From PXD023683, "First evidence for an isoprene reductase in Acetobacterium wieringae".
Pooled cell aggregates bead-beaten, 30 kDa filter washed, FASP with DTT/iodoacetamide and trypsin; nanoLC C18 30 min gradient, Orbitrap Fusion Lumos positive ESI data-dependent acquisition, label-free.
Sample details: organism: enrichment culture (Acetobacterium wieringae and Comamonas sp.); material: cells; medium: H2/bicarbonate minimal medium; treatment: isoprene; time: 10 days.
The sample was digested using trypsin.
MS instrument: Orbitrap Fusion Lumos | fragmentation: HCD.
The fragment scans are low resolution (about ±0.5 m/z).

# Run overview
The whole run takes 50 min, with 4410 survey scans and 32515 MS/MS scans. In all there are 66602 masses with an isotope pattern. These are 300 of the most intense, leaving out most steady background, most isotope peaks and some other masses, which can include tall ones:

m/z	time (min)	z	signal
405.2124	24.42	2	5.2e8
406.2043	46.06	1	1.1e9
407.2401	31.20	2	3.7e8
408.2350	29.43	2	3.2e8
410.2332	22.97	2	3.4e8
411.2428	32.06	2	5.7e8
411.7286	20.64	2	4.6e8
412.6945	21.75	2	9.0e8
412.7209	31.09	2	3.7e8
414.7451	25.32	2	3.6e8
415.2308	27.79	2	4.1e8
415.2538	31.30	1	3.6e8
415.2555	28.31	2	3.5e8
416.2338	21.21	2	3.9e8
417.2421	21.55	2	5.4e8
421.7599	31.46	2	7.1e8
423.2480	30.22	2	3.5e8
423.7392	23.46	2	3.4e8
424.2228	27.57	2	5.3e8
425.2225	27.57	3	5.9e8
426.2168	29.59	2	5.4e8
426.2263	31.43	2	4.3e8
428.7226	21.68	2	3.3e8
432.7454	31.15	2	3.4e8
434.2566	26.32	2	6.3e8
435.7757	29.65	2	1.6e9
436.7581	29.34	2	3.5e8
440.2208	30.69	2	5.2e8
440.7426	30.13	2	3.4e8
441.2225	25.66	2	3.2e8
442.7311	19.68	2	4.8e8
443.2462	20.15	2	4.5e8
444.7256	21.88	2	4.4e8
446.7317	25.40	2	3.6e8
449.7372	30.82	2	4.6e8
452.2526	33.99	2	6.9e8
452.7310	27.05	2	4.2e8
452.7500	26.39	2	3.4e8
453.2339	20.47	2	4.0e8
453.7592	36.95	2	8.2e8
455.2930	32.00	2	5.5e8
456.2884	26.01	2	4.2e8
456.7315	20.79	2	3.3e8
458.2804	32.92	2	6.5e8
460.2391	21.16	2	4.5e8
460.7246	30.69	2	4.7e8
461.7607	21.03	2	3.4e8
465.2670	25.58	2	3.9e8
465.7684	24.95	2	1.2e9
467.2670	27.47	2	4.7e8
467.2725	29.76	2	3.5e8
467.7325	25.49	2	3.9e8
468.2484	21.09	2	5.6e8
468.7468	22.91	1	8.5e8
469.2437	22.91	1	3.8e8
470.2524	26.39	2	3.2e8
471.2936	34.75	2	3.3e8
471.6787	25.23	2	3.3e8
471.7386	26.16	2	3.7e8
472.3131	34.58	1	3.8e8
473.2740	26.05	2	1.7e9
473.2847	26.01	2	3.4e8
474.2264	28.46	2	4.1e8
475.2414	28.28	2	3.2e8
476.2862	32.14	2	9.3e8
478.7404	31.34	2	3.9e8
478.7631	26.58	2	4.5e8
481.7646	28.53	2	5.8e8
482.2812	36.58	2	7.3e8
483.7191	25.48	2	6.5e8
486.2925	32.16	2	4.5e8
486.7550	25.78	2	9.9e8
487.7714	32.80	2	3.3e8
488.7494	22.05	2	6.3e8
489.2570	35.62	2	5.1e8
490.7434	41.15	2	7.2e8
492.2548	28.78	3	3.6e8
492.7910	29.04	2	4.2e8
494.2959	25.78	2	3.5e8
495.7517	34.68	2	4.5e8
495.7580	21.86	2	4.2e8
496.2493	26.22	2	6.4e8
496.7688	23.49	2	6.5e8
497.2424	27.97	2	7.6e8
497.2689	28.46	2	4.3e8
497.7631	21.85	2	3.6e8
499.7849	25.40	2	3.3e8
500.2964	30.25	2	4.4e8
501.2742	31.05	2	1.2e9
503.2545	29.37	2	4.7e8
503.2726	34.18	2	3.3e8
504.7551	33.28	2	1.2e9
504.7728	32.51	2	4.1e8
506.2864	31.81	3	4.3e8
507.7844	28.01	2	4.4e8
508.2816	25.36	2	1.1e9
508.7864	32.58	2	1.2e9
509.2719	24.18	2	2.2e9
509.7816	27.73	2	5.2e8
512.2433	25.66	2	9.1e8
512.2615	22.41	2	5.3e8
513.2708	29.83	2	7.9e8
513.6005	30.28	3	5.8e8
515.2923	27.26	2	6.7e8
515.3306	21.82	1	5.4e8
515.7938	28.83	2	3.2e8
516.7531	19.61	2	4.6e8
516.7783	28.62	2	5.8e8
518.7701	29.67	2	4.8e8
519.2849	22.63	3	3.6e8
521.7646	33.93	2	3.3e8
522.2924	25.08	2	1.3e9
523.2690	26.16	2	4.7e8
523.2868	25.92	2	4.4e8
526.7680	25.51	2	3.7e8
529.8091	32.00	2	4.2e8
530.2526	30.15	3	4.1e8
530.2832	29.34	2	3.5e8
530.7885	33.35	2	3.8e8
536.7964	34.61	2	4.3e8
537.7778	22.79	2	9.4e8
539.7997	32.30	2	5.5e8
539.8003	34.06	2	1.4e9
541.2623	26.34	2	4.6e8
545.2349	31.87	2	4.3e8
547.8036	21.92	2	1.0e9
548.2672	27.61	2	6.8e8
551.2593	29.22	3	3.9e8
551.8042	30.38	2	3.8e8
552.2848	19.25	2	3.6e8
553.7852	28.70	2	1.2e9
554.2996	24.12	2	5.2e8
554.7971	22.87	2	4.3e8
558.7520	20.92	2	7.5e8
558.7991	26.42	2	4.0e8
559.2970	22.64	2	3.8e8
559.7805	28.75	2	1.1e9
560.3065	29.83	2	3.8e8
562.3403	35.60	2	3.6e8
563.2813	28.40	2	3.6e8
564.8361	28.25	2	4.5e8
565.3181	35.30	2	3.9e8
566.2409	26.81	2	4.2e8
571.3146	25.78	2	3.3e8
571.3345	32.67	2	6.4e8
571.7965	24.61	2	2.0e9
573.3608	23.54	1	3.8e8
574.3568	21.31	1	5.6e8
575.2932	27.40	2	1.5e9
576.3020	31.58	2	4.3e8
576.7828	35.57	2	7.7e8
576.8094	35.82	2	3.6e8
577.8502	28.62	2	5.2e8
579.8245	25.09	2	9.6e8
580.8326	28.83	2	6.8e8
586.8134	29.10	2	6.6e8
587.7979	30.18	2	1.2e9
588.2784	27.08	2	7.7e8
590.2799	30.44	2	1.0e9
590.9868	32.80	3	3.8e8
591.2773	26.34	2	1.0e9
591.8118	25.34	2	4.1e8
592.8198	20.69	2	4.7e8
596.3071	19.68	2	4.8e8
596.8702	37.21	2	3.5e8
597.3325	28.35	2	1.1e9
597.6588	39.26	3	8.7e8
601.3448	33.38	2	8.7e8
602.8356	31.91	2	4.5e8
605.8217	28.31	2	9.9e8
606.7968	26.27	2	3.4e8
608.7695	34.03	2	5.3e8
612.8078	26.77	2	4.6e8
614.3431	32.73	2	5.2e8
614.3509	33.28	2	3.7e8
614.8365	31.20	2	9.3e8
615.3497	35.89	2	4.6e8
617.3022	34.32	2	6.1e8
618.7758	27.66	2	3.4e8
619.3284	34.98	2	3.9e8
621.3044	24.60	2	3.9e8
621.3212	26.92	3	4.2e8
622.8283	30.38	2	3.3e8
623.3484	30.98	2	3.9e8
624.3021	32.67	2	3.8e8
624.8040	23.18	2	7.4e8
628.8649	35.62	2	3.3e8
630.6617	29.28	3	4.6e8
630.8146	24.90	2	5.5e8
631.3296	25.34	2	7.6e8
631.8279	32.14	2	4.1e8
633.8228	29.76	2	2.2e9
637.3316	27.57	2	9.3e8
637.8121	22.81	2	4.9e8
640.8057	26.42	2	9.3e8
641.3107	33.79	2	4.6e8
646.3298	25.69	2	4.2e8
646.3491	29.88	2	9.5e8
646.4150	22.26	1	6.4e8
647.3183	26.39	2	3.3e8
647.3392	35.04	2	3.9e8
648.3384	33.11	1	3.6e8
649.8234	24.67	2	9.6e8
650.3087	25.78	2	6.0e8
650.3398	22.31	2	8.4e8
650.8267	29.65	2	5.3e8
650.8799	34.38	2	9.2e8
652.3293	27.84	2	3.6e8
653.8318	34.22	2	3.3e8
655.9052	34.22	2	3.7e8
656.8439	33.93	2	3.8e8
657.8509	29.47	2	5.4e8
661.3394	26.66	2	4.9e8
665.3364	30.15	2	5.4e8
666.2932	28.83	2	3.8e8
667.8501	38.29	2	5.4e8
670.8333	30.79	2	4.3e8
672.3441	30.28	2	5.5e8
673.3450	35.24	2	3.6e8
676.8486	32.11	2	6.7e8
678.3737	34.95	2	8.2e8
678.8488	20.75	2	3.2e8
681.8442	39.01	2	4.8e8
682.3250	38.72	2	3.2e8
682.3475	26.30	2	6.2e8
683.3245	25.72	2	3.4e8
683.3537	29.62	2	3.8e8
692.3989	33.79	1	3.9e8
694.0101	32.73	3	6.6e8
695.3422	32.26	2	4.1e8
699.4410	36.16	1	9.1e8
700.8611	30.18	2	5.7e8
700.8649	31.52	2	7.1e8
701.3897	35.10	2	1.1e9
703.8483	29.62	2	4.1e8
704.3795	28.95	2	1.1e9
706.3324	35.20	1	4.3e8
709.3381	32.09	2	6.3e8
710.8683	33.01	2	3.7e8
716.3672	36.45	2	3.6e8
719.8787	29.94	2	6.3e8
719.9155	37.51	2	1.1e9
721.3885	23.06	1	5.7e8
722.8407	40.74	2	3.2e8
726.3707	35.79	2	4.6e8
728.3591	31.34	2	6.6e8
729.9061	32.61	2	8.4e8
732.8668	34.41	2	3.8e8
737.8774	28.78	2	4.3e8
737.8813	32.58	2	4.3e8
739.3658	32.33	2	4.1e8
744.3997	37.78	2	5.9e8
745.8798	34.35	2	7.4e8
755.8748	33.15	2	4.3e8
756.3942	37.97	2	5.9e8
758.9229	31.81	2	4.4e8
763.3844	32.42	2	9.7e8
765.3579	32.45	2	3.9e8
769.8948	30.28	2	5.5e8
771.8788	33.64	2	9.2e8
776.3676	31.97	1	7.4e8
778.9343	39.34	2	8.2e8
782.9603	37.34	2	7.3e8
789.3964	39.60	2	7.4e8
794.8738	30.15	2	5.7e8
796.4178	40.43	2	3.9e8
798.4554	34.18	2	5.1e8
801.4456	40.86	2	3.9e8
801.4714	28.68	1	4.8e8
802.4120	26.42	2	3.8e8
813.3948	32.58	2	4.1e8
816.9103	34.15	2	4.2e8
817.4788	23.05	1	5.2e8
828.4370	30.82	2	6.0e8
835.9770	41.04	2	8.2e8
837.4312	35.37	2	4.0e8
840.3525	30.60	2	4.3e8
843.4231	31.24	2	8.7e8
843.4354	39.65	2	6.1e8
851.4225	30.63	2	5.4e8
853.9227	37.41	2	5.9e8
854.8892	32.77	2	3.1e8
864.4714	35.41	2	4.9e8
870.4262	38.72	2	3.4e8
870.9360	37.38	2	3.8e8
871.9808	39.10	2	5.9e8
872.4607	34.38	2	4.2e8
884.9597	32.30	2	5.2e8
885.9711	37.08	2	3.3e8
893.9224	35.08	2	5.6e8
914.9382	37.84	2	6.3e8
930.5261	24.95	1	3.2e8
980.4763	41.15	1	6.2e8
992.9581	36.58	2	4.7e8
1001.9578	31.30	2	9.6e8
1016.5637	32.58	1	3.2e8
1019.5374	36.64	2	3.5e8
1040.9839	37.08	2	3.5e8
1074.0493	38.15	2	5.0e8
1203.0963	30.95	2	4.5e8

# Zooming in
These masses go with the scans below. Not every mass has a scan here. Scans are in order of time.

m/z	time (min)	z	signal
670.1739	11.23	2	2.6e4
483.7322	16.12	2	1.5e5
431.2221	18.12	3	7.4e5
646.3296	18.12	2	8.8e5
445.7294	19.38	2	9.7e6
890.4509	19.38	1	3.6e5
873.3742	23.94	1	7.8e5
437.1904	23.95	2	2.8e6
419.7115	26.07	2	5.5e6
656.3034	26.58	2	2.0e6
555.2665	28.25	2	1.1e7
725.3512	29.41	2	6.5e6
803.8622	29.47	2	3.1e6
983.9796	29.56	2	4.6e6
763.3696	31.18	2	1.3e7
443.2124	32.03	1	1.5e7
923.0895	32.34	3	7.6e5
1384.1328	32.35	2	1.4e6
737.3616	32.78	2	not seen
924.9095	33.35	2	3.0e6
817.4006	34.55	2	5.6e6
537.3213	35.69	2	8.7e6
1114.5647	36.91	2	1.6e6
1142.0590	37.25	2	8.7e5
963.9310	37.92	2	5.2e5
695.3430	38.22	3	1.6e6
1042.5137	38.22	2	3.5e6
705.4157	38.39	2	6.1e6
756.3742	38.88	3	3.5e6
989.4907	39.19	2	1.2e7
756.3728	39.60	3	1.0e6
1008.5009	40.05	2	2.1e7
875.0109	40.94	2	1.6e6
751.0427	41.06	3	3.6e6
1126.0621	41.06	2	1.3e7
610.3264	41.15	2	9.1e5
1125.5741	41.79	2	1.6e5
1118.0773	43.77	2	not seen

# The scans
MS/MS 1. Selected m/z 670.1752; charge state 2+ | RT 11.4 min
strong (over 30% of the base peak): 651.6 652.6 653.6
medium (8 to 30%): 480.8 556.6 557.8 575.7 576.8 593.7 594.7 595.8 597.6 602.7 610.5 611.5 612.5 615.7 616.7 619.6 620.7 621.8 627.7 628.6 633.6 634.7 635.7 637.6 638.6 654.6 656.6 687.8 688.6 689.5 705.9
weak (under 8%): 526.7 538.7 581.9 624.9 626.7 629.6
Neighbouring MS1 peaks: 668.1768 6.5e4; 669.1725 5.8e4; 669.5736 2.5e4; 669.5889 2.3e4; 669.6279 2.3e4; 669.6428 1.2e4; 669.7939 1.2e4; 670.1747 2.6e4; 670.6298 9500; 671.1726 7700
Identified fragments: -
ID: unknown

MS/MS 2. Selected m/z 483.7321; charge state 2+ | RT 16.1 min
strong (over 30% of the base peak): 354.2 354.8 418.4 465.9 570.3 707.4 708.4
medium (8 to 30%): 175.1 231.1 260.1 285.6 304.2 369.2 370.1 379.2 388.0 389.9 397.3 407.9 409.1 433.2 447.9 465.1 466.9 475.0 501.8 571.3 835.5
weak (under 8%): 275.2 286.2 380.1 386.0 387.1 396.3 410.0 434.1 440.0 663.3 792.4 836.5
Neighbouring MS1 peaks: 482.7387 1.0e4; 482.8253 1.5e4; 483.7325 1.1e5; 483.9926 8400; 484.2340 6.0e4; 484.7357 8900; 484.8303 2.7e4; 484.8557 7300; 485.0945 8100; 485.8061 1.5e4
Identified fragments:
175.1 y(1)
260.1 b(2)
286.2 y(2)-H2O
304.2 y(2)
354.2 y(5) 2+
369.2 a(3)
379.2 b(3)-H2O
397.3 b(3)
418.4 y(6) 2+
433.2 y(3)
434.1 y(3) isotope
475.0 precursor-H2O 2+
570.3 y(4)
571.3 y(4) isotope
663.3 b(5)
707.4 y(5)
708.4 y(5) isotope
792.4 b(6)
835.5 y(6)
836.5 y(6) isotope
ID: MKHHEER [99%]

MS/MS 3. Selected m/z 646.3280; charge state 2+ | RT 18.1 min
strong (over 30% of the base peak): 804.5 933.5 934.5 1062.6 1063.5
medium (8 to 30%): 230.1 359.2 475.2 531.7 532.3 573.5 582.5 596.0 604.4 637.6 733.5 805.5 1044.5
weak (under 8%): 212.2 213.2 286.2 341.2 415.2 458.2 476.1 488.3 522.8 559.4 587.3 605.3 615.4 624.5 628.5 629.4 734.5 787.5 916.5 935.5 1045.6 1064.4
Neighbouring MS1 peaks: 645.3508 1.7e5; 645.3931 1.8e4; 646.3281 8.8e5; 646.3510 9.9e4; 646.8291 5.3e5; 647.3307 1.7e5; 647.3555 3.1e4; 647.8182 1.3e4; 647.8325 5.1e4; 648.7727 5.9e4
Identified fragments:
212.2 b(2)-H2O
230.1 b(2)
286.2 y(2)-NH3
341.2 b(3)-H2O
359.2 b(3)
475.2 y(4)
476.1 y(4) isotope
488.3 b(4)
531.7 y(9) 2+
559.4 b(5)
573.5 b(10) 2+
587.3 y(5)-NH3
596.0 y(10) 2+
604.4 y(5)
605.3 y(5) isotope
637.6 precursor-H2O 2+
733.5 y(6)
734.5 y(6) isotope
787.5 y(7)-NH3
804.5 y(7)
805.5 y(7) isotope
916.5 y(8)-NH3
933.5 y(8)
1044.5 y(9)-H2O
1062.6 y(9)
1063.5 y(9) isotope
ID: TKEEAEETARK [99%]

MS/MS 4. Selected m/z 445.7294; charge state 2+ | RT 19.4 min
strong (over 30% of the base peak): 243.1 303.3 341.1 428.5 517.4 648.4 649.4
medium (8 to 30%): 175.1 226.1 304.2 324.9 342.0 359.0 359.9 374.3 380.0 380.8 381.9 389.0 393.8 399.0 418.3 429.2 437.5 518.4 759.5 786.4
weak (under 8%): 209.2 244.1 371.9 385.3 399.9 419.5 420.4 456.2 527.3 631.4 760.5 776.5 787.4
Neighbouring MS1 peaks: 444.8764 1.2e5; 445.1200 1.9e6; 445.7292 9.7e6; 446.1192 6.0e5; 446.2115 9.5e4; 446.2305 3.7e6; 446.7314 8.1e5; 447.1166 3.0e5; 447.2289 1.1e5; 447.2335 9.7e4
Identified fragments:
175.1 y(1)
226.1 b(2)-NH3
243.1 b(2)
303.3 y(2)
324.9 y(5) 2+
374.3 b(3)
389.0 y(6) 2+
418.3 y(3)
456.2 b(4)-NH3
517.4 y(4)
518.4 y(4) isotope
631.4 y(5)-NH3
648.4 y(5)
649.4 y(5) isotope
759.5 y(6)-NH3
760.5 y(6)-NH3 isotope
776.5 y(6)
ID: NQMVDKR [98%]

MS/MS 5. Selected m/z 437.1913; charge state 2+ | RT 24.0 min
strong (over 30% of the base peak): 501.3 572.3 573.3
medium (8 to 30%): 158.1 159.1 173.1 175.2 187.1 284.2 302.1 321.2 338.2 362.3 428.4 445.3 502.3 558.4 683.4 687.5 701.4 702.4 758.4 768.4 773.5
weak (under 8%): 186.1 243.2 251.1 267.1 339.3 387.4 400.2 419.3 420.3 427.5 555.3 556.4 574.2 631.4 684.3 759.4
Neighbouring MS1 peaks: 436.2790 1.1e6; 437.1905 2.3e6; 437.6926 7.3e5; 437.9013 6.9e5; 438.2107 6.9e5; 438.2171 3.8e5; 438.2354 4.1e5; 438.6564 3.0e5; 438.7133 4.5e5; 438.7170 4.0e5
Identified fragments:
158.1 y(1)-NH3
173.1 b(2)
175.2 y(1)
284.2 b(3)-H2O
302.1 b(3)
321.2 y(2)-NH3
338.2 y(2)
428.4 precursor-H2O 2+
501.3 y(3)
502.3 y(3) isotope
555.3 y(4)-NH3
572.3 y(4)
573.3 y(4) isotope
683.4 y(5)-H2O
701.4 y(5)
702.4 y(5) isotope
758.4 y(6)
ID: DGEAYYR [99%]

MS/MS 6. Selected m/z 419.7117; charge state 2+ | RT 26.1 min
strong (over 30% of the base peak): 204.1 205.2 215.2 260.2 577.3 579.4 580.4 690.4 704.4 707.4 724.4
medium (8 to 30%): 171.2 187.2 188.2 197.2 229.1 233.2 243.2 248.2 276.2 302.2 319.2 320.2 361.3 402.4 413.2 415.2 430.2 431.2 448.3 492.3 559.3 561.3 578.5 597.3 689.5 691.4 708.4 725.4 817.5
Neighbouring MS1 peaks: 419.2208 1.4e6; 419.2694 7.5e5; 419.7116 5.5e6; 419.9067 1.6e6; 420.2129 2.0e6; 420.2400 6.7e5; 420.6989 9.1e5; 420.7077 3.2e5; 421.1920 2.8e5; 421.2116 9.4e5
Identified fragments:
243.2 b(2)-NH3
260.2 b(2) or y(2)
319.2 a(3)
361.3 y(3)
492.3 y(4)
561.3 y(5)-H2O or b(5)-H2O
579.4 y(5)
580.4 y(5) isotope
690.4 y(6)-NH3
691.4 y(6)-NH3 isotope
707.4 y(6)
708.4 y(6) isotope
ID: MQSMTIK [85%]

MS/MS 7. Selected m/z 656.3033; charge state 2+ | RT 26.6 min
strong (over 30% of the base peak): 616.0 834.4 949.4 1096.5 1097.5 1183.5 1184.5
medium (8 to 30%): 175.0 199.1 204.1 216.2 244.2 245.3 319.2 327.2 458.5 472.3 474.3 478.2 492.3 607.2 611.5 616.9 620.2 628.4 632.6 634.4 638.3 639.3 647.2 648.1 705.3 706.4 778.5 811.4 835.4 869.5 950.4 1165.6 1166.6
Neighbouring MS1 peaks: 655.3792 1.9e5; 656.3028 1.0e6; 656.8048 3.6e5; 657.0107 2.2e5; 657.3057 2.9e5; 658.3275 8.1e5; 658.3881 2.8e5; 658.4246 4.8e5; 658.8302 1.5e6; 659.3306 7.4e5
Identified fragments:
175.0 y(1)
199.1 b(2)-NH3
216.2 b(2)
478.2 b(4)
607.2 b(5)
634.4 y(5)
647.2 precursor-H2O 2+
705.3 y(6)
706.4 y(6) isotope
834.4 y(7)
835.4 y(7) isotope
949.4 y(8)
950.4 y(8) isotope
1096.5 y(9)
1097.5 y(9) isotope
1165.6 y(10)-H2O
1166.6 y(10)-H2O isotope
1183.5 y(10)
1184.5 y(10) isotope
ID: KSFDEANVMDR [99%]

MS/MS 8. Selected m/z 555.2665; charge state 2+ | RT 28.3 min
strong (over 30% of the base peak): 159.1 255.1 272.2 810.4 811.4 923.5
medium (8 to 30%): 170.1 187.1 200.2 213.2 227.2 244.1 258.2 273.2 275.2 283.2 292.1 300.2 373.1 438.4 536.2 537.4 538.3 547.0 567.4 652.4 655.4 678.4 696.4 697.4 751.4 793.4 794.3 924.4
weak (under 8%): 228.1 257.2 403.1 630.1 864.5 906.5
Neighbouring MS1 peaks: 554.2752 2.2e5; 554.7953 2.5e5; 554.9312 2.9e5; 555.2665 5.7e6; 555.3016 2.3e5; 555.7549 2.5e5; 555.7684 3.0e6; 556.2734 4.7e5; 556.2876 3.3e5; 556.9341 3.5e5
Identified fragments:
257.2 y(2)-H2O
258.2 y(2)-NH3
272.2 a(2)
275.2 y(2)
300.2 b(2)
438.4 y(3)
567.4 y(4)
655.4 b(5)-NH3
678.4 y(5)-H2O
696.4 y(5)
697.4 y(5) isotope
793.4 y(6)-NH3
810.4 y(6)
811.4 y(6) isotope
906.5 y(7)-NH3
923.5 y(7)
924.4 y(7) isotope
ID: WLNEEYQK [98%]

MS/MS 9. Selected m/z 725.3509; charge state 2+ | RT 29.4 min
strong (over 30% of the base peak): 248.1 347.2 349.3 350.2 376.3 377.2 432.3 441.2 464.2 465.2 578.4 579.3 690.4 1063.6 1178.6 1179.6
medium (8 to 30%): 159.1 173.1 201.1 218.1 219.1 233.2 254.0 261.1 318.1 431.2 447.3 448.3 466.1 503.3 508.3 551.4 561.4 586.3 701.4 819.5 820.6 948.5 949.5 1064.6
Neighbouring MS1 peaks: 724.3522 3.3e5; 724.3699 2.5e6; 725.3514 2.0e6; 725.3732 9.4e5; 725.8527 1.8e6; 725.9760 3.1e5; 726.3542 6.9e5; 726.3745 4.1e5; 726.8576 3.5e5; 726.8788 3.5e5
Identified fragments:
159.1 b(2)
248.1 y(2)
254.0 b(3)-H2O
347.2 y(3)
561.4 y(5)
690.4 y(6)
819.5 y(7)
820.6 y(7) isotope
948.5 y(8)
949.5 y(8) isotope
1063.6 y(9)
1064.6 y(9) isotope
1178.6 y(10)
1179.6 y(10) isotope
ID: ASLDDEEETIVTK [99%]

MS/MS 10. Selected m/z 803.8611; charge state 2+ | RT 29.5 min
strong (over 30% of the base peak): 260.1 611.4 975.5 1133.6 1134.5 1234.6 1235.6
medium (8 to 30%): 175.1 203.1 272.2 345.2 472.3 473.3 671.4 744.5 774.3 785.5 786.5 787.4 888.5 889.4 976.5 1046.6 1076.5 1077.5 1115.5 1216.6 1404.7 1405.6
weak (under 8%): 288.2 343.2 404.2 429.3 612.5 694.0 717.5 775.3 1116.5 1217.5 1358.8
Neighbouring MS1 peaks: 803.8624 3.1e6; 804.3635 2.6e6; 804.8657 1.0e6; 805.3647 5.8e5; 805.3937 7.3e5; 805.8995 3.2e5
Identified fragments:
175.1 y(1) or a(2)
203.1 b(2)
260.1 b(3)
345.2 a(4)
611.4 y(5)
612.5 y(5) isotope
694.0 y(13)-H2O 2+
774.3 y(6)
775.3 y(6) isotope
888.5 y(7)
889.4 y(7) isotope
975.5 y(8)
976.5 y(8) isotope
1076.5 y(9)
1077.5 y(9) isotope
1115.5 y(10)-H2O
1133.6 y(10)
1134.5 y(10) isotope
1216.6 y(11)-H2O
1234.6 y(11)
1235.6 y(11) isotope
1404.7 y(13)
1405.6 y(13) isotope
ID: AMGLTGTSNYGSYER [99%]

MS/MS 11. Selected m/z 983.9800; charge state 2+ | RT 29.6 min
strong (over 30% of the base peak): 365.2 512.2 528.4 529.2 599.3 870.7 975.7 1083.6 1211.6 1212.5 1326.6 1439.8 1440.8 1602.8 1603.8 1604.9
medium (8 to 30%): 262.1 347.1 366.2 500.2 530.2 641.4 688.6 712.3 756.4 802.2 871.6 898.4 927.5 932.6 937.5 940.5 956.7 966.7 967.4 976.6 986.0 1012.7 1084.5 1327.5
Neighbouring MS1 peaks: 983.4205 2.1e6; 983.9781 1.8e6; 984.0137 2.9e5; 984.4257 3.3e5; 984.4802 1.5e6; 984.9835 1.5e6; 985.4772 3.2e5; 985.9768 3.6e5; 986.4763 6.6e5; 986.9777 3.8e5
Identified fragments:
262.1 y(2)
347.1 b(3)-H2O
365.2 b(3)
366.2 b(3) isotope
500.2 a(4)
512.2 y(4)
528.4 b(4)
599.3 y(5)
641.4 b(5)
712.3 y(6)
756.4 b(6)
802.2 y(14) 2+
870.7 y(15) 2+
898.4 y(8)
937.5 b(8)-H2O
1083.6 y(10)
1084.5 y(10) isotope
1211.6 y(11)
1212.5 y(11) isotope
1326.6 y(12)
1327.5 y(12) isotope
1439.8 y(13)
1602.8 y(14)
1603.8 y(14) isotope
ID: NLHYLDKANADLSSYDK [99%]

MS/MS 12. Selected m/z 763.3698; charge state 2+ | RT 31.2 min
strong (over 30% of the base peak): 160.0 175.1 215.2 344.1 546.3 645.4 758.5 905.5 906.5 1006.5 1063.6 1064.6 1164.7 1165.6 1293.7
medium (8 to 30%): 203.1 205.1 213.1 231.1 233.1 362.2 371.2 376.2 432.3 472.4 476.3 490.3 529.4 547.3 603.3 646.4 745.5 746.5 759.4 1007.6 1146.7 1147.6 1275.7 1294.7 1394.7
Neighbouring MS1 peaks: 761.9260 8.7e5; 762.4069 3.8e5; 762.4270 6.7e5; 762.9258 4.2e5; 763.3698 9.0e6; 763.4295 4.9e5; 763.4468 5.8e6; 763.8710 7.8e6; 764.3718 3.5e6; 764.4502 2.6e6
Identified fragments:
175.1 y(1)
205.1 a(2)
215.2 b(2)-H2O
233.1 b(2)
344.1 b(3)-H2O
362.2 b(3)
432.3 y(4)
529.4 y(5)-NH3
546.3 y(5)
547.3 y(5) isotope
603.3 b(6)-H2O
645.4 y(6)
646.4 y(6) isotope
758.5 y(7)
759.4 y(7) isotope
905.5 y(8)
906.5 y(8) isotope
1006.5 y(9)
1007.6 y(9) isotope
1063.6 y(10)
1064.6 y(10) isotope
1146.7 y(11)-H2O
1164.7 y(11)
1165.6 y(11) isotope
1275.7 y(12)-H2O
1293.7 y(12)
1294.7 y(12) isotope
1394.7 y(13)
ID: MTETGTFIVNGAER [99%]

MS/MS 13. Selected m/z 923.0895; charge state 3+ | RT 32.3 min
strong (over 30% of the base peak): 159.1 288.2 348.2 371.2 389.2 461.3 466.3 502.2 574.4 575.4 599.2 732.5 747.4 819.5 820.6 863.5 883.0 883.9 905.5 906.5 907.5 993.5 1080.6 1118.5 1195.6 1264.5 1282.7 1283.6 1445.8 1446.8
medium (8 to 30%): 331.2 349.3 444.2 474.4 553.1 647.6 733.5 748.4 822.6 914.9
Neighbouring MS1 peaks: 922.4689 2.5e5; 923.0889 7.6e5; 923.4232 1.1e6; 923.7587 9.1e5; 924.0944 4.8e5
Identified fragments:
159.1 Imm-W
288.2 b(3)
348.2 y(3)
371.2 b(4)-H2O
389.2 b(4)
444.2 y(4)-NH3
461.3 y(4)
474.4 a(5)
502.2 b(5)
574.4 y(5)
732.5 y(7)
733.5 y(7) isotope
747.4 b(8)
819.5 y(8)
820.6 y(8) isotope
906.5 y(9)
907.5 y(9) isotope
993.5 y(10)
1080.6 y(11)
1195.6 y(12)
1282.7 y(13)
1283.6 y(13) isotope
1445.8 y(14)
1446.8 y(14) isotope
ID: TADTISASGGSSTWYSDSSSSGTIINSK [99%]

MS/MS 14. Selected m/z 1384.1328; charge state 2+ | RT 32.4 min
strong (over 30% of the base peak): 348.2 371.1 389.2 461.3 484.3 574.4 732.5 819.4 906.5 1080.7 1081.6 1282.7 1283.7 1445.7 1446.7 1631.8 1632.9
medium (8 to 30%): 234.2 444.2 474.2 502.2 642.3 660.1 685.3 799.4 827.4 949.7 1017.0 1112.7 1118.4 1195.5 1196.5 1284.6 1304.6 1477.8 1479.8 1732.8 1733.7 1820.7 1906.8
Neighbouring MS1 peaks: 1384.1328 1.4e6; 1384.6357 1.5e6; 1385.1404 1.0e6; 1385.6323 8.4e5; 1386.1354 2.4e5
The same neutral mass as scan 13, at another charge and at about the same time. Recurring here: that scan's y(5), y(7), y(8), y(9), y(11), y(12), y(13) and y(14).
Identified fragments:
234.2 y(2)
348.2 y(3)
371.1 b(4)-H2O
389.2 b(4)
444.2 y(4)-NH3
461.3 y(4)
474.2 a(5)
484.3 b(5)-H2O
502.2 b(5)
574.4 y(5)
642.3 b(7)-H2O
732.5 y(7)
819.4 y(8)
906.5 y(9)
1080.7 y(11)
1081.6 y(11) isotope
1118.4 b(13)-H2O
1195.5 y(12)
1282.7 y(13)
1283.7 y(13) isotope
1304.6 b(14)-H2O
1445.7 y(14)
1446.7 y(14) isotope
1631.8 y(15)
1632.9 y(15) isotope
1732.8 y(16)
1733.7 y(16) isotope
1906.8 y(18)
ID: TADTISASGGSSTWYSDSSSSGTIINSK [99%]

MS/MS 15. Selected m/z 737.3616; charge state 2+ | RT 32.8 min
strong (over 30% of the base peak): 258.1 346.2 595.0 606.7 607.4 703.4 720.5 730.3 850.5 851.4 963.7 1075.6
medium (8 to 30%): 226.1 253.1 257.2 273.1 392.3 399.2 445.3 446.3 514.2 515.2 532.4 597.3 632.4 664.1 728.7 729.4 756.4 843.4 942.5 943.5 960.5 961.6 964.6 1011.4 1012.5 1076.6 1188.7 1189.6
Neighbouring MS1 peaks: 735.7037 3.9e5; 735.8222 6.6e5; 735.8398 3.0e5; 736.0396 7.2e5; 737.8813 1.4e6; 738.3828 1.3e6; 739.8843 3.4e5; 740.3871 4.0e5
Identified fragments:
257.2 y(2)-H2O
258.1 y(2)-NH3
346.2 y(3)
399.2 b(3)
445.3 y(4)
514.2 b(4)
515.2 b(9) 2+ or y(5)-NH3
532.4 y(5)
606.7 y(11) 2+
728.7 precursor-H2O 2+
730.3 b(6)
843.4 b(7)
942.5 b(8) or y(9)-H2O
960.5 y(9)
961.6 y(9) isotope
1011.4 b(9)-H2O
1075.6 y(10)
1076.6 y(10) isotope
ID: FNHDSEIVSVAQK [90%]

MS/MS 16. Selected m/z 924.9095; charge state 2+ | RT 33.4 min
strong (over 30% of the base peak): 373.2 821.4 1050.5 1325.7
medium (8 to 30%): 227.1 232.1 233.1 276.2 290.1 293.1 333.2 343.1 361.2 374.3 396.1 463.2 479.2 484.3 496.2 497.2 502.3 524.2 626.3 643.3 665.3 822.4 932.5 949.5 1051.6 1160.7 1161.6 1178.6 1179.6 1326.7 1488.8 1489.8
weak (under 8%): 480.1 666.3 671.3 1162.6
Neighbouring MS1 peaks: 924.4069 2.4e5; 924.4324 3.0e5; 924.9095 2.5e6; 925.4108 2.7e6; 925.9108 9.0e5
Identified fragments:
232.1 b(3)
276.2 y(2)
333.2 a(4)
343.1 b(4)-H2O
361.2 b(4)
373.2 y(3)
374.3 y(3) isotope
484.3 y(4)-H2O
496.2 a(5)
502.3 y(4)
524.2 b(5)
643.3 a(6)
665.3 y(5)
666.3 y(5) isotope
671.3 b(6)
821.4 y(7)
822.4 y(7) isotope
932.5 y(8)-NH3
949.5 y(8)
1050.5 y(9)
1051.6 y(9) isotope
1160.7 y(10)-H2O
1161.6 y(10)-NH3
1162.6 y(10)-NH3 isotope
1178.6 y(10)
1179.6 y(10) isotope
1325.7 y(11)
1326.7 y(11) isotope
1488.8 y(12)
1489.8 y(12) isotope
ID: AGCEYFQTQGVYEPEK [99%]

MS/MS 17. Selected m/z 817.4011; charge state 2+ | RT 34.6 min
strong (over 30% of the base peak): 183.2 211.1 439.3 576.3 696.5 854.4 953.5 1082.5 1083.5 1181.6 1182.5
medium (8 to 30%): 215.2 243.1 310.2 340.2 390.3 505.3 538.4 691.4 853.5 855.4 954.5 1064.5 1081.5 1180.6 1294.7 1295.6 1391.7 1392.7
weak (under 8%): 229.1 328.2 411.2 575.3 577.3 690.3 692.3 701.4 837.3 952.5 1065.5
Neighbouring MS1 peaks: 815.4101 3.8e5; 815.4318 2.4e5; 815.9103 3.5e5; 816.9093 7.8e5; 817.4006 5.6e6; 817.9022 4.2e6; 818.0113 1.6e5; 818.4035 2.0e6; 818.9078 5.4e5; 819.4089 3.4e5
Identified fragments: -
ID: unidentified

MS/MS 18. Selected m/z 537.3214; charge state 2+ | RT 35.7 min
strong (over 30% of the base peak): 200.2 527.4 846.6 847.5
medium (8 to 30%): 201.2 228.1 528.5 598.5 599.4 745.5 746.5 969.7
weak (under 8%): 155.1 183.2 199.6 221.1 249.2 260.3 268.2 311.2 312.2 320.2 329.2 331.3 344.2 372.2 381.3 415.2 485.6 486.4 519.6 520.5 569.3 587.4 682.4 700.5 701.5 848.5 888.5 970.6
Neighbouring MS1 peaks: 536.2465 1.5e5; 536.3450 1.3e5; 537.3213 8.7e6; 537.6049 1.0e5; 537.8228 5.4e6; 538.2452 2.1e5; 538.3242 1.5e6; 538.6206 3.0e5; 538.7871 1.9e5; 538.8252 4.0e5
Identified fragments:
200.2 a(2)
228.1 b(2)
260.3 y(2)
311.2 b(3)-H2O
329.2 b(3)
331.3 y(3)
527.4 y(5)
598.5 y(6)
599.4 y(6) isotope
745.5 y(7)
746.5 y(7) isotope
846.6 y(8)
847.5 y(8) isotope
ID: NITFAPVALK [99%]

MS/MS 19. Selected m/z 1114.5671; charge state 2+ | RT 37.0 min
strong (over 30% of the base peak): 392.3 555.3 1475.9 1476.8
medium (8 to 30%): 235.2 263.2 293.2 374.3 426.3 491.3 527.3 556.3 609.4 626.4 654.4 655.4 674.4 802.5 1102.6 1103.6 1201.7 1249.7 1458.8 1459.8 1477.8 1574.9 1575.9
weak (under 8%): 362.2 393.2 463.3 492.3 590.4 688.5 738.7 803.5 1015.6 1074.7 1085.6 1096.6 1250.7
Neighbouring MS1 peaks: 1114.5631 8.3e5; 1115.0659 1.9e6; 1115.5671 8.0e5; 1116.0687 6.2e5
Identified fragments:
235.2 a(2)
263.2 b(2)
374.3 y(3)
426.3 b(3)
527.3 a(4)
555.3 b(4)
556.3 b(4) isotope
626.4 a(5)
654.4 b(5)
655.4 b(5) isotope
688.5 y(6)
738.7 y(13) 2+
802.5 y(7)
803.5 y(7) isotope
1015.6 y(9)
1085.6 y(10)-NH3
1102.6 y(10)
1103.6 y(10) isotope
1249.7 y(11)
1250.7 y(11) isotope
1458.8 y(13)-NH3
1459.8 y(13)-NH3 isotope
1475.9 y(13)
1476.8 y(13) isotope
1574.9 y(14)
1575.9 y(14) isotope
ID: YVYEVVPEFSNVNSNIVQK [99%]

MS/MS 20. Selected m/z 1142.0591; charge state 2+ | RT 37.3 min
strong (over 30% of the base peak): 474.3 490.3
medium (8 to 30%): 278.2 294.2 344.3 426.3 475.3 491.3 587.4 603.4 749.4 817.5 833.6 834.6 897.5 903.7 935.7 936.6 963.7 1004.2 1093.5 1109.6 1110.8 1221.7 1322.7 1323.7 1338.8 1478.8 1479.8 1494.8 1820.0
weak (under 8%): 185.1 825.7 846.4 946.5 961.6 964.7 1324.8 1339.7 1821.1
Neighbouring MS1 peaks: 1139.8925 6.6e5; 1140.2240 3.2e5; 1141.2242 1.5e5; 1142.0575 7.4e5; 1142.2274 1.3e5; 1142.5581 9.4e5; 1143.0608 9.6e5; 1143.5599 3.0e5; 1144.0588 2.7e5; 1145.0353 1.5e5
Identified fragments:
185.1 a(2)
278.2 y(2)
474.3 y(4)
475.3 y(4) isotope
587.4 y(5)
817.5 y(7)
935.7 y(16) 2+
946.5 y(8)
961.6 b(10)
1093.5 y(9)
1221.7 y(10)
1322.7 y(11)
1323.7 y(11) isotope
1478.8 y(13)
1479.8 y(13) isotope
ID: VISGGPM[+15.9949]M[+15.9949]GVTQFETEIPVMK [99%]

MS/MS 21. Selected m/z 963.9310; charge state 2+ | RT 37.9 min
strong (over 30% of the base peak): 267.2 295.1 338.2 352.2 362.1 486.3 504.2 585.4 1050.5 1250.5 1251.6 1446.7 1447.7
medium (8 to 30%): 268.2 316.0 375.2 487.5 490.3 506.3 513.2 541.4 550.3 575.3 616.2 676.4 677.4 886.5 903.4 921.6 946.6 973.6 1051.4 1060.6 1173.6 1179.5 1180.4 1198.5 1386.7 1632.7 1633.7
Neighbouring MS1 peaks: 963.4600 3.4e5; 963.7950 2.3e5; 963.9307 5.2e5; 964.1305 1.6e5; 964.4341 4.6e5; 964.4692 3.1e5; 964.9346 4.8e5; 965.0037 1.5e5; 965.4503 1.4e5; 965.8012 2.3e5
Identified fragments:
267.2 a(2)
295.1 b(2)
338.2 y(2)
352.2 b(3)
550.3 a(5)
616.2 y(4)
677.4 b(6)
886.5 y(7)-NH3
903.4 y(7)
1050.5 y(8)
1051.4 y(8) isotope
1179.5 y(9)
1180.4 y(9) isotope
1250.5 y(10)
1251.6 y(10) isotope
1446.7 y(12)
1447.7 y(12) isotope
1632.7 y(14)
1633.7 y(14) isotope
ID: FFGEPVAEFGTEYDYR [99%]

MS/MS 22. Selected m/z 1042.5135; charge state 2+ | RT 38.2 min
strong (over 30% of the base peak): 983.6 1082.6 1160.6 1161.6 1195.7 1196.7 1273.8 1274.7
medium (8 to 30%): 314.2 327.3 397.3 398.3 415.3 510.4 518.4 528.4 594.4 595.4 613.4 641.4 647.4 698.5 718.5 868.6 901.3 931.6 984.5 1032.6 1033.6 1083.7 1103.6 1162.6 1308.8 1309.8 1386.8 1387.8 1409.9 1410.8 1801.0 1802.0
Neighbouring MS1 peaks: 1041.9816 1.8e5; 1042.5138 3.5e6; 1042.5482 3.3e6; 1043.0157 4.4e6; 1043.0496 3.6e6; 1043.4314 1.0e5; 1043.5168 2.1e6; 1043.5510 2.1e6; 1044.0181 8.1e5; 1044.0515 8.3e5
Identified fragments:
647.4 a(6)
868.6 y(7)
983.6 y(8)
1082.6 y(9)
1195.7 y(10)
1196.7 y(10) isotope
1308.8 y(11)
1309.8 y(11) isotope
1409.9 y(12)
1410.8 y(12) isotope
ID: YNPDNATLLVDTYNTLEK [90%]

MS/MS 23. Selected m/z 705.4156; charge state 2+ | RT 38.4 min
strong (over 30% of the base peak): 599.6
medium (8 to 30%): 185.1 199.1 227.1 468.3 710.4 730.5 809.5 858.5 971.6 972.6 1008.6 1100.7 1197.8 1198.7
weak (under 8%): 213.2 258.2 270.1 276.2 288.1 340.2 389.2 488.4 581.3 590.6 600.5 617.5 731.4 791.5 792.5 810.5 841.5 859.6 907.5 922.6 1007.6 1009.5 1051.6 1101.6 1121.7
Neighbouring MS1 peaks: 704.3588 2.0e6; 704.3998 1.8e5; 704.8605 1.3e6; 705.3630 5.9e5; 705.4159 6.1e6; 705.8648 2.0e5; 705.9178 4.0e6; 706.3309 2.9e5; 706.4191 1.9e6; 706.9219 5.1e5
Identified fragments:
185.1 a(2)
213.2 b(2)
258.2 y(2)-H2O
276.2 y(2)
389.2 y(3)
488.4 y(4)
599.6 y(10) 2+
617.5 y(5)
730.5 y(6)
731.4 y(6) isotope
841.5 y(7)-NH3
858.5 y(7)
859.6 y(7) isotope
922.6 b(8)
971.6 y(8)
972.6 y(8) isotope
1100.7 y(9)
1101.6 y(9) isotope
1197.8 y(10)
1198.7 y(10) isotope
ID: IVPELQLEVLEK [99%]

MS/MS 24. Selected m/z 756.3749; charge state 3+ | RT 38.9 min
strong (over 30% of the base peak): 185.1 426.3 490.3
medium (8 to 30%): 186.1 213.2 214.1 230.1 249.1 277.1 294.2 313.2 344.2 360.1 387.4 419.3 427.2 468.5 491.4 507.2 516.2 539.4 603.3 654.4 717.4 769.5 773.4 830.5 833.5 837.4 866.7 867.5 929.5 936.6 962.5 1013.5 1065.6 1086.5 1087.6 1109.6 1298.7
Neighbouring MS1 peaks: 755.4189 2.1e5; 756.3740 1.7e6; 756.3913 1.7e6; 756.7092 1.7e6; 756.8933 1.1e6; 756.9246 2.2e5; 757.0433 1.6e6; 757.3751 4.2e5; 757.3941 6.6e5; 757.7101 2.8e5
Identified fragments:
185.1 a(2)
213.2 b(2)
277.1 y(2)-NH3
294.2 y(2)
387.4 b(8) 2+
490.3 y(4)
491.4 y(4) isotope
516.2 b(11) 2+
603.3 y(5)
773.4 b(8)
830.5 b(9)
833.5 y(7)
929.5 b(10)
962.5 y(8)
1109.6 y(9)
ID: VISGGPMMGVTQFETEIPVM[+15.9949]K [99%]

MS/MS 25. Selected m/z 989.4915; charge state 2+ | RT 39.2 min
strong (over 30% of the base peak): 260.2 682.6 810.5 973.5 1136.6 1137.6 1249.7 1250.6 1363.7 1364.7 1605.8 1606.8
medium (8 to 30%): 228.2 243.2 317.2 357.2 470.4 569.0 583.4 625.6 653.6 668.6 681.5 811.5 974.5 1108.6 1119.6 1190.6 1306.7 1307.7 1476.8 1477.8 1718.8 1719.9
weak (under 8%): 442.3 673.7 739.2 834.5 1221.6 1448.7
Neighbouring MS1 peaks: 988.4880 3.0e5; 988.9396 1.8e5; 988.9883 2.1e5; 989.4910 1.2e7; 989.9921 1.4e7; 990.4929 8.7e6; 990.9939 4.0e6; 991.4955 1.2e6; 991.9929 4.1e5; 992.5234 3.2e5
Identified fragments:
243.2 y(2)-NH3
260.2 y(2)
317.2 b(3)
470.4 b(5)-NH3
569.0 b(10) 2+
625.6 b(11) 2+
681.5 b(7)
682.6 b(13) 2+
739.2 b(14) 2+
810.5 b(8)
811.5 b(8) isotope
973.5 b(9)
974.5 b(9) isotope
1108.6 a(10)
1119.6 b(10)-NH3
1136.6 b(10)
1137.6 b(10) isotope
1221.6 a(11)
1249.7 b(11)
1250.6 b(11) isotope
1306.7 b(12)
1307.7 b(12) isotope
1363.7 b(13)
1364.7 b(13) isotope
1448.7 a(14)
1476.8 b(14)
1477.8 b(14) isotope
1605.8 b(15)
1606.8 b(15) isotope
1718.8 b(16)
1719.9 b(16) isotope
ID: ANMVAGHEYYIGGIEILQ [99%]

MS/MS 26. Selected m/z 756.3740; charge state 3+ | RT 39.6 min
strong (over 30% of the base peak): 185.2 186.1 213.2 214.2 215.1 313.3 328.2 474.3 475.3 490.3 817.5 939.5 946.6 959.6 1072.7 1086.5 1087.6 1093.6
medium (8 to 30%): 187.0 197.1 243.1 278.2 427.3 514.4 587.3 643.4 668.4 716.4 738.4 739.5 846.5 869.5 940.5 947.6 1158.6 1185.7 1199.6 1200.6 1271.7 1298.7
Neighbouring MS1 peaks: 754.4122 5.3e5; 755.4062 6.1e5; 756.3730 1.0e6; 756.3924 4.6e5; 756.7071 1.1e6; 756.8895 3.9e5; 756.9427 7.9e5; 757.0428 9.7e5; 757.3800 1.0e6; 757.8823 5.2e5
Relative to scan 20, the neutral mass is about 16.00 Da lighter. Recurring here: that scan's y(2), y(4), y(5), y(7), y(8) and y(9).
Identified fragments:
185.2 a(2)
213.2 b(2)
278.2 y(2)
474.3 y(4)
587.3 y(5)
716.4 y(6)
817.5 y(7)
846.5 b(9)
946.6 y(8)
947.6 y(8) isotope
1093.6 y(9)
ID: VISGGPM[+15.9949]MGVTQFETEIPVMK [50%]; or VISGGPMM[+15.9949]GVTQFETEIPVMK [45%]

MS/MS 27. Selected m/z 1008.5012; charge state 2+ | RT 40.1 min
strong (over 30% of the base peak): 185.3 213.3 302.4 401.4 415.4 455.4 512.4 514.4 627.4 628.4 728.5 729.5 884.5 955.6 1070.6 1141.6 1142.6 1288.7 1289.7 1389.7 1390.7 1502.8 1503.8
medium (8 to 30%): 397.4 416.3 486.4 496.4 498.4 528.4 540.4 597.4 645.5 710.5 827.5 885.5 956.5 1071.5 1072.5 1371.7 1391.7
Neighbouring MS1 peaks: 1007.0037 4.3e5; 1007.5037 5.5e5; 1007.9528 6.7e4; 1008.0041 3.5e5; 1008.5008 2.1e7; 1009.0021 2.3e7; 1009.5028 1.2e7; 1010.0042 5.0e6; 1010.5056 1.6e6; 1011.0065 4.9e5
Identified fragments: -
ID: no peptide assigned

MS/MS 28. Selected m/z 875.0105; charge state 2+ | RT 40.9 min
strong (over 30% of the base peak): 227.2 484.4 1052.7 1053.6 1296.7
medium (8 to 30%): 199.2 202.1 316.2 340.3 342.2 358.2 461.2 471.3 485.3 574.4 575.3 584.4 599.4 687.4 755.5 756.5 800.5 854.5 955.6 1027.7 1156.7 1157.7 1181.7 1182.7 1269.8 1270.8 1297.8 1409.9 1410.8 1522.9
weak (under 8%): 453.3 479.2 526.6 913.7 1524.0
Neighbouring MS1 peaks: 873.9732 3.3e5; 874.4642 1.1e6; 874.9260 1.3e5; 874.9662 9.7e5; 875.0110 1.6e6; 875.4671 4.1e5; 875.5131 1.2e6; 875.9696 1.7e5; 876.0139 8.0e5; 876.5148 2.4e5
Identified fragments:
199.2 a(2)
227.2 b(2)
340.3 b(3)
453.3 b(4)
484.4 y(4)
485.3 y(4) isotope
526.6 y(10) 2+
599.4 y(5)
755.5 y(7)
756.5 y(7) isotope
854.5 y(8)
955.6 y(9)
1052.7 y(10)
1053.6 y(10) isotope
1181.7 y(11)
1182.7 y(11) isotope
1296.7 y(12)
1297.8 y(12) isotope
1409.9 y(13)
1410.8 y(13) isotope
1522.9 y(14)
1524.0 y(14) isotope
ID: LLLLDEPTVGVDPVLR [99%]

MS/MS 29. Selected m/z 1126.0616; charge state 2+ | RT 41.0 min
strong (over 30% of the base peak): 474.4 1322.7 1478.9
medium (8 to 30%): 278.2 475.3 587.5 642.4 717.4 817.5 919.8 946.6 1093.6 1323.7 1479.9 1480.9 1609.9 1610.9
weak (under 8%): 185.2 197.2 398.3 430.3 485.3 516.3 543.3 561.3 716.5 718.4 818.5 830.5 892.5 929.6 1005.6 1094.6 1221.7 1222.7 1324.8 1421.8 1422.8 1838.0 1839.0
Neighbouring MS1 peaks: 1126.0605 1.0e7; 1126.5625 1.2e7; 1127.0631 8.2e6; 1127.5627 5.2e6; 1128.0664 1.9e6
Relative to scan 24, this peptide measures about 15.99 Da lighter. Recurring here: scan 24's b(9). Shifted by that mass: that scan's y(2) to 278.2, y(4) to 474.4, y(5) to 587.5, y(7) to 817.5, y(8) to 946.6.
Identified fragments:
185.2 a(2)
278.2 y(2)
474.4 y(4)
475.3 y(4) isotope
587.5 y(5)
642.4 b(7)
716.5 y(6)
817.5 y(7)
818.5 y(7) isotope
830.5 b(9)
919.8 y(16) 2+
946.6 y(8)
1093.6 y(9)
1094.6 y(9) isotope
1221.7 y(10)
1222.7 y(10) isotope
1322.7 y(11)
1323.7 y(11) isotope
1421.8 y(12)
1422.8 y(12) isotope
1478.9 y(13)
1479.9 y(13) isotope
1609.9 y(14)
1610.9 y(14) isotope
1838.0 y(16)
1839.0 y(16) isotope
ID: VISGGPMMGVTQFETEIPVMK [99%]

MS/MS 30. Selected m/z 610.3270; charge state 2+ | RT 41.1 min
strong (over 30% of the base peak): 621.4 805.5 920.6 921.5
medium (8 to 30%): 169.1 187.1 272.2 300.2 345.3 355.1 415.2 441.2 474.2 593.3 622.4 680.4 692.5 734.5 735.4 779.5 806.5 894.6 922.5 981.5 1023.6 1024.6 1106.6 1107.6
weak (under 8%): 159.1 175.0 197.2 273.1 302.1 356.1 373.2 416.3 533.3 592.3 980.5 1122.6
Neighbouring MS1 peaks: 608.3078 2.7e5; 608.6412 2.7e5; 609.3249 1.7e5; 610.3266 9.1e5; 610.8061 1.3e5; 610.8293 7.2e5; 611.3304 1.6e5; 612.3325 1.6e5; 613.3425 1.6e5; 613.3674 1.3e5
Identified fragments:
159.1 Imm-W
175.0 y(1)
272.2 a(2)
300.2 b(2)
345.3 y(3)
415.2 b(3)
416.3 b(3) isotope
474.2 y(4)
621.4 y(5)
622.4 y(5) isotope
734.5 y(6)
735.4 y(6) isotope
805.5 y(7)
806.5 y(7) isotope
920.6 y(8)
921.5 y(8) isotope
1106.6 y(9)
ID: LWDAIFEAVR [99%]

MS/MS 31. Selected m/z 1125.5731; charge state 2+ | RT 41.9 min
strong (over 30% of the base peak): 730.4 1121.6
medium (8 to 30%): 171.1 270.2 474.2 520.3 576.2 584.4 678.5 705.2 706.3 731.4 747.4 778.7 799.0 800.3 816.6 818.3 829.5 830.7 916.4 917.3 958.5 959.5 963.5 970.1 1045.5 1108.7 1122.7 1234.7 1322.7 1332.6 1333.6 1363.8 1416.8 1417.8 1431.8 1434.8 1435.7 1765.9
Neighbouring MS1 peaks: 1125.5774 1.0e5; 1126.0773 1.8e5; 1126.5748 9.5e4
Identified fragments:
171.1 b(2)
270.2 b(3)
520.3 y(4)
730.4 y(6)
731.4 y(6) isotope
816.6 b(8)
829.5 y(7)
958.5 y(8)
959.5 y(8) isotope
1121.6 y(9)
1122.7 y(9) isotope
1234.7 y(10)
1363.8 y(11)
1416.8 y(12)-H2O
1434.8 y(12)
1435.7 y(12) isotope
ID: AVVVNM[+15.9949]DAAELYEVPLMLEK [99%]

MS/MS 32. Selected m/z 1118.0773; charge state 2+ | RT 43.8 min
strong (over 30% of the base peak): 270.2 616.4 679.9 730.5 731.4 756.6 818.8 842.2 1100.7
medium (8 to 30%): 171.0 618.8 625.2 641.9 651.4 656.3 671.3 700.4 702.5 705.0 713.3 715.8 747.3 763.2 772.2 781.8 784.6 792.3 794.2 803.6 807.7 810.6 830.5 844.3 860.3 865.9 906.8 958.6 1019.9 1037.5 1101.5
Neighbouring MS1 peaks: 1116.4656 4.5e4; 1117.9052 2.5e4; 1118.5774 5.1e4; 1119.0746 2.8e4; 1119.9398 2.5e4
Identified fragments:
171.0 b(2)
270.2 b(3)
616.4 y(5)-NH3
730.5 y(6)
731.4 y(6) isotope
958.6 y(8)
ID: AVVVNMDAAELYEVPLMLEK as its M+1 isotope [65%]

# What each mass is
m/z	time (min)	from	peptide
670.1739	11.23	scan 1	no label
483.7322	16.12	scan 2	MKHHEER
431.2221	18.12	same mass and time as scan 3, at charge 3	TKEEAEETARK
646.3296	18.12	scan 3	TKEEAEETARK
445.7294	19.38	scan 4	NQMVDKR
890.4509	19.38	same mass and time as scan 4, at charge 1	NQMVDKR
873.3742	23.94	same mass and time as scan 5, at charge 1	DGEAYYR
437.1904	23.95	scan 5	DGEAYYR
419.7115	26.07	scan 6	MQSMTIK
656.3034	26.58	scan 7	KSFDEANVMDR
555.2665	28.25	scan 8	WLNEEYQK
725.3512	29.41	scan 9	ASLDDEEETIVTK
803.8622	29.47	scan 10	AMGLTGTSNYGSYER
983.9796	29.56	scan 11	NLHYLDKANADLSSYDK
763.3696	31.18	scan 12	MTETGTFIVNGAER
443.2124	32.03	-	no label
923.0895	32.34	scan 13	TADTISASGGSSTWYSDSSSSGTIINSK
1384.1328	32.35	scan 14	TADTISASGGSSTWYSDSSSSGTIINSK
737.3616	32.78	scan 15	FNHDSEIVSVAQK
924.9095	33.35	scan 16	AGCEYFQTQGVYEPEK
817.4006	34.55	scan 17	no label
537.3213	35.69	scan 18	NITFAPVALK
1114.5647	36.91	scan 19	YVYEVVPEFSNVNSNIVQK
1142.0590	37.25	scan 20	VISGGPM[+15.9949]M[+15.9949]GVTQFETEIPVMK
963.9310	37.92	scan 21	FFGEPVAEFGTEYDYR
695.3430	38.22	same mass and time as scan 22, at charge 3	YNPDNATLLVDTYNTLEK
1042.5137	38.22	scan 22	YNPDNATLLVDTYNTLEK
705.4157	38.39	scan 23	IVPELQLEVLEK
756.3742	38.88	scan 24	VISGGPMMGVTQFETEIPVM[+15.9949]K
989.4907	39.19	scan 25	ANMVAGHEYYIGGIEILQ
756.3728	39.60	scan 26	VISGGPM[+15.9949]MGVTQFETEIPVMK (site uncertain)
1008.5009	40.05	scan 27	no label
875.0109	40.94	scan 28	LLLLDEPTVGVDPVLR
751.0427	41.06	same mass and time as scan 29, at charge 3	VISGGPMMGVTQFETEIPVMK
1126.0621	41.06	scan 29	VISGGPMMGVTQFETEIPVMK
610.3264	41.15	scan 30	LWDAIFEAVR
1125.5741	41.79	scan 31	AVVVNM[+15.9949]DAAELYEVPLMLEK
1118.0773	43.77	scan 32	AVVVNMDAAELYEVPLMLEK as its M+1 isotope (uncertain)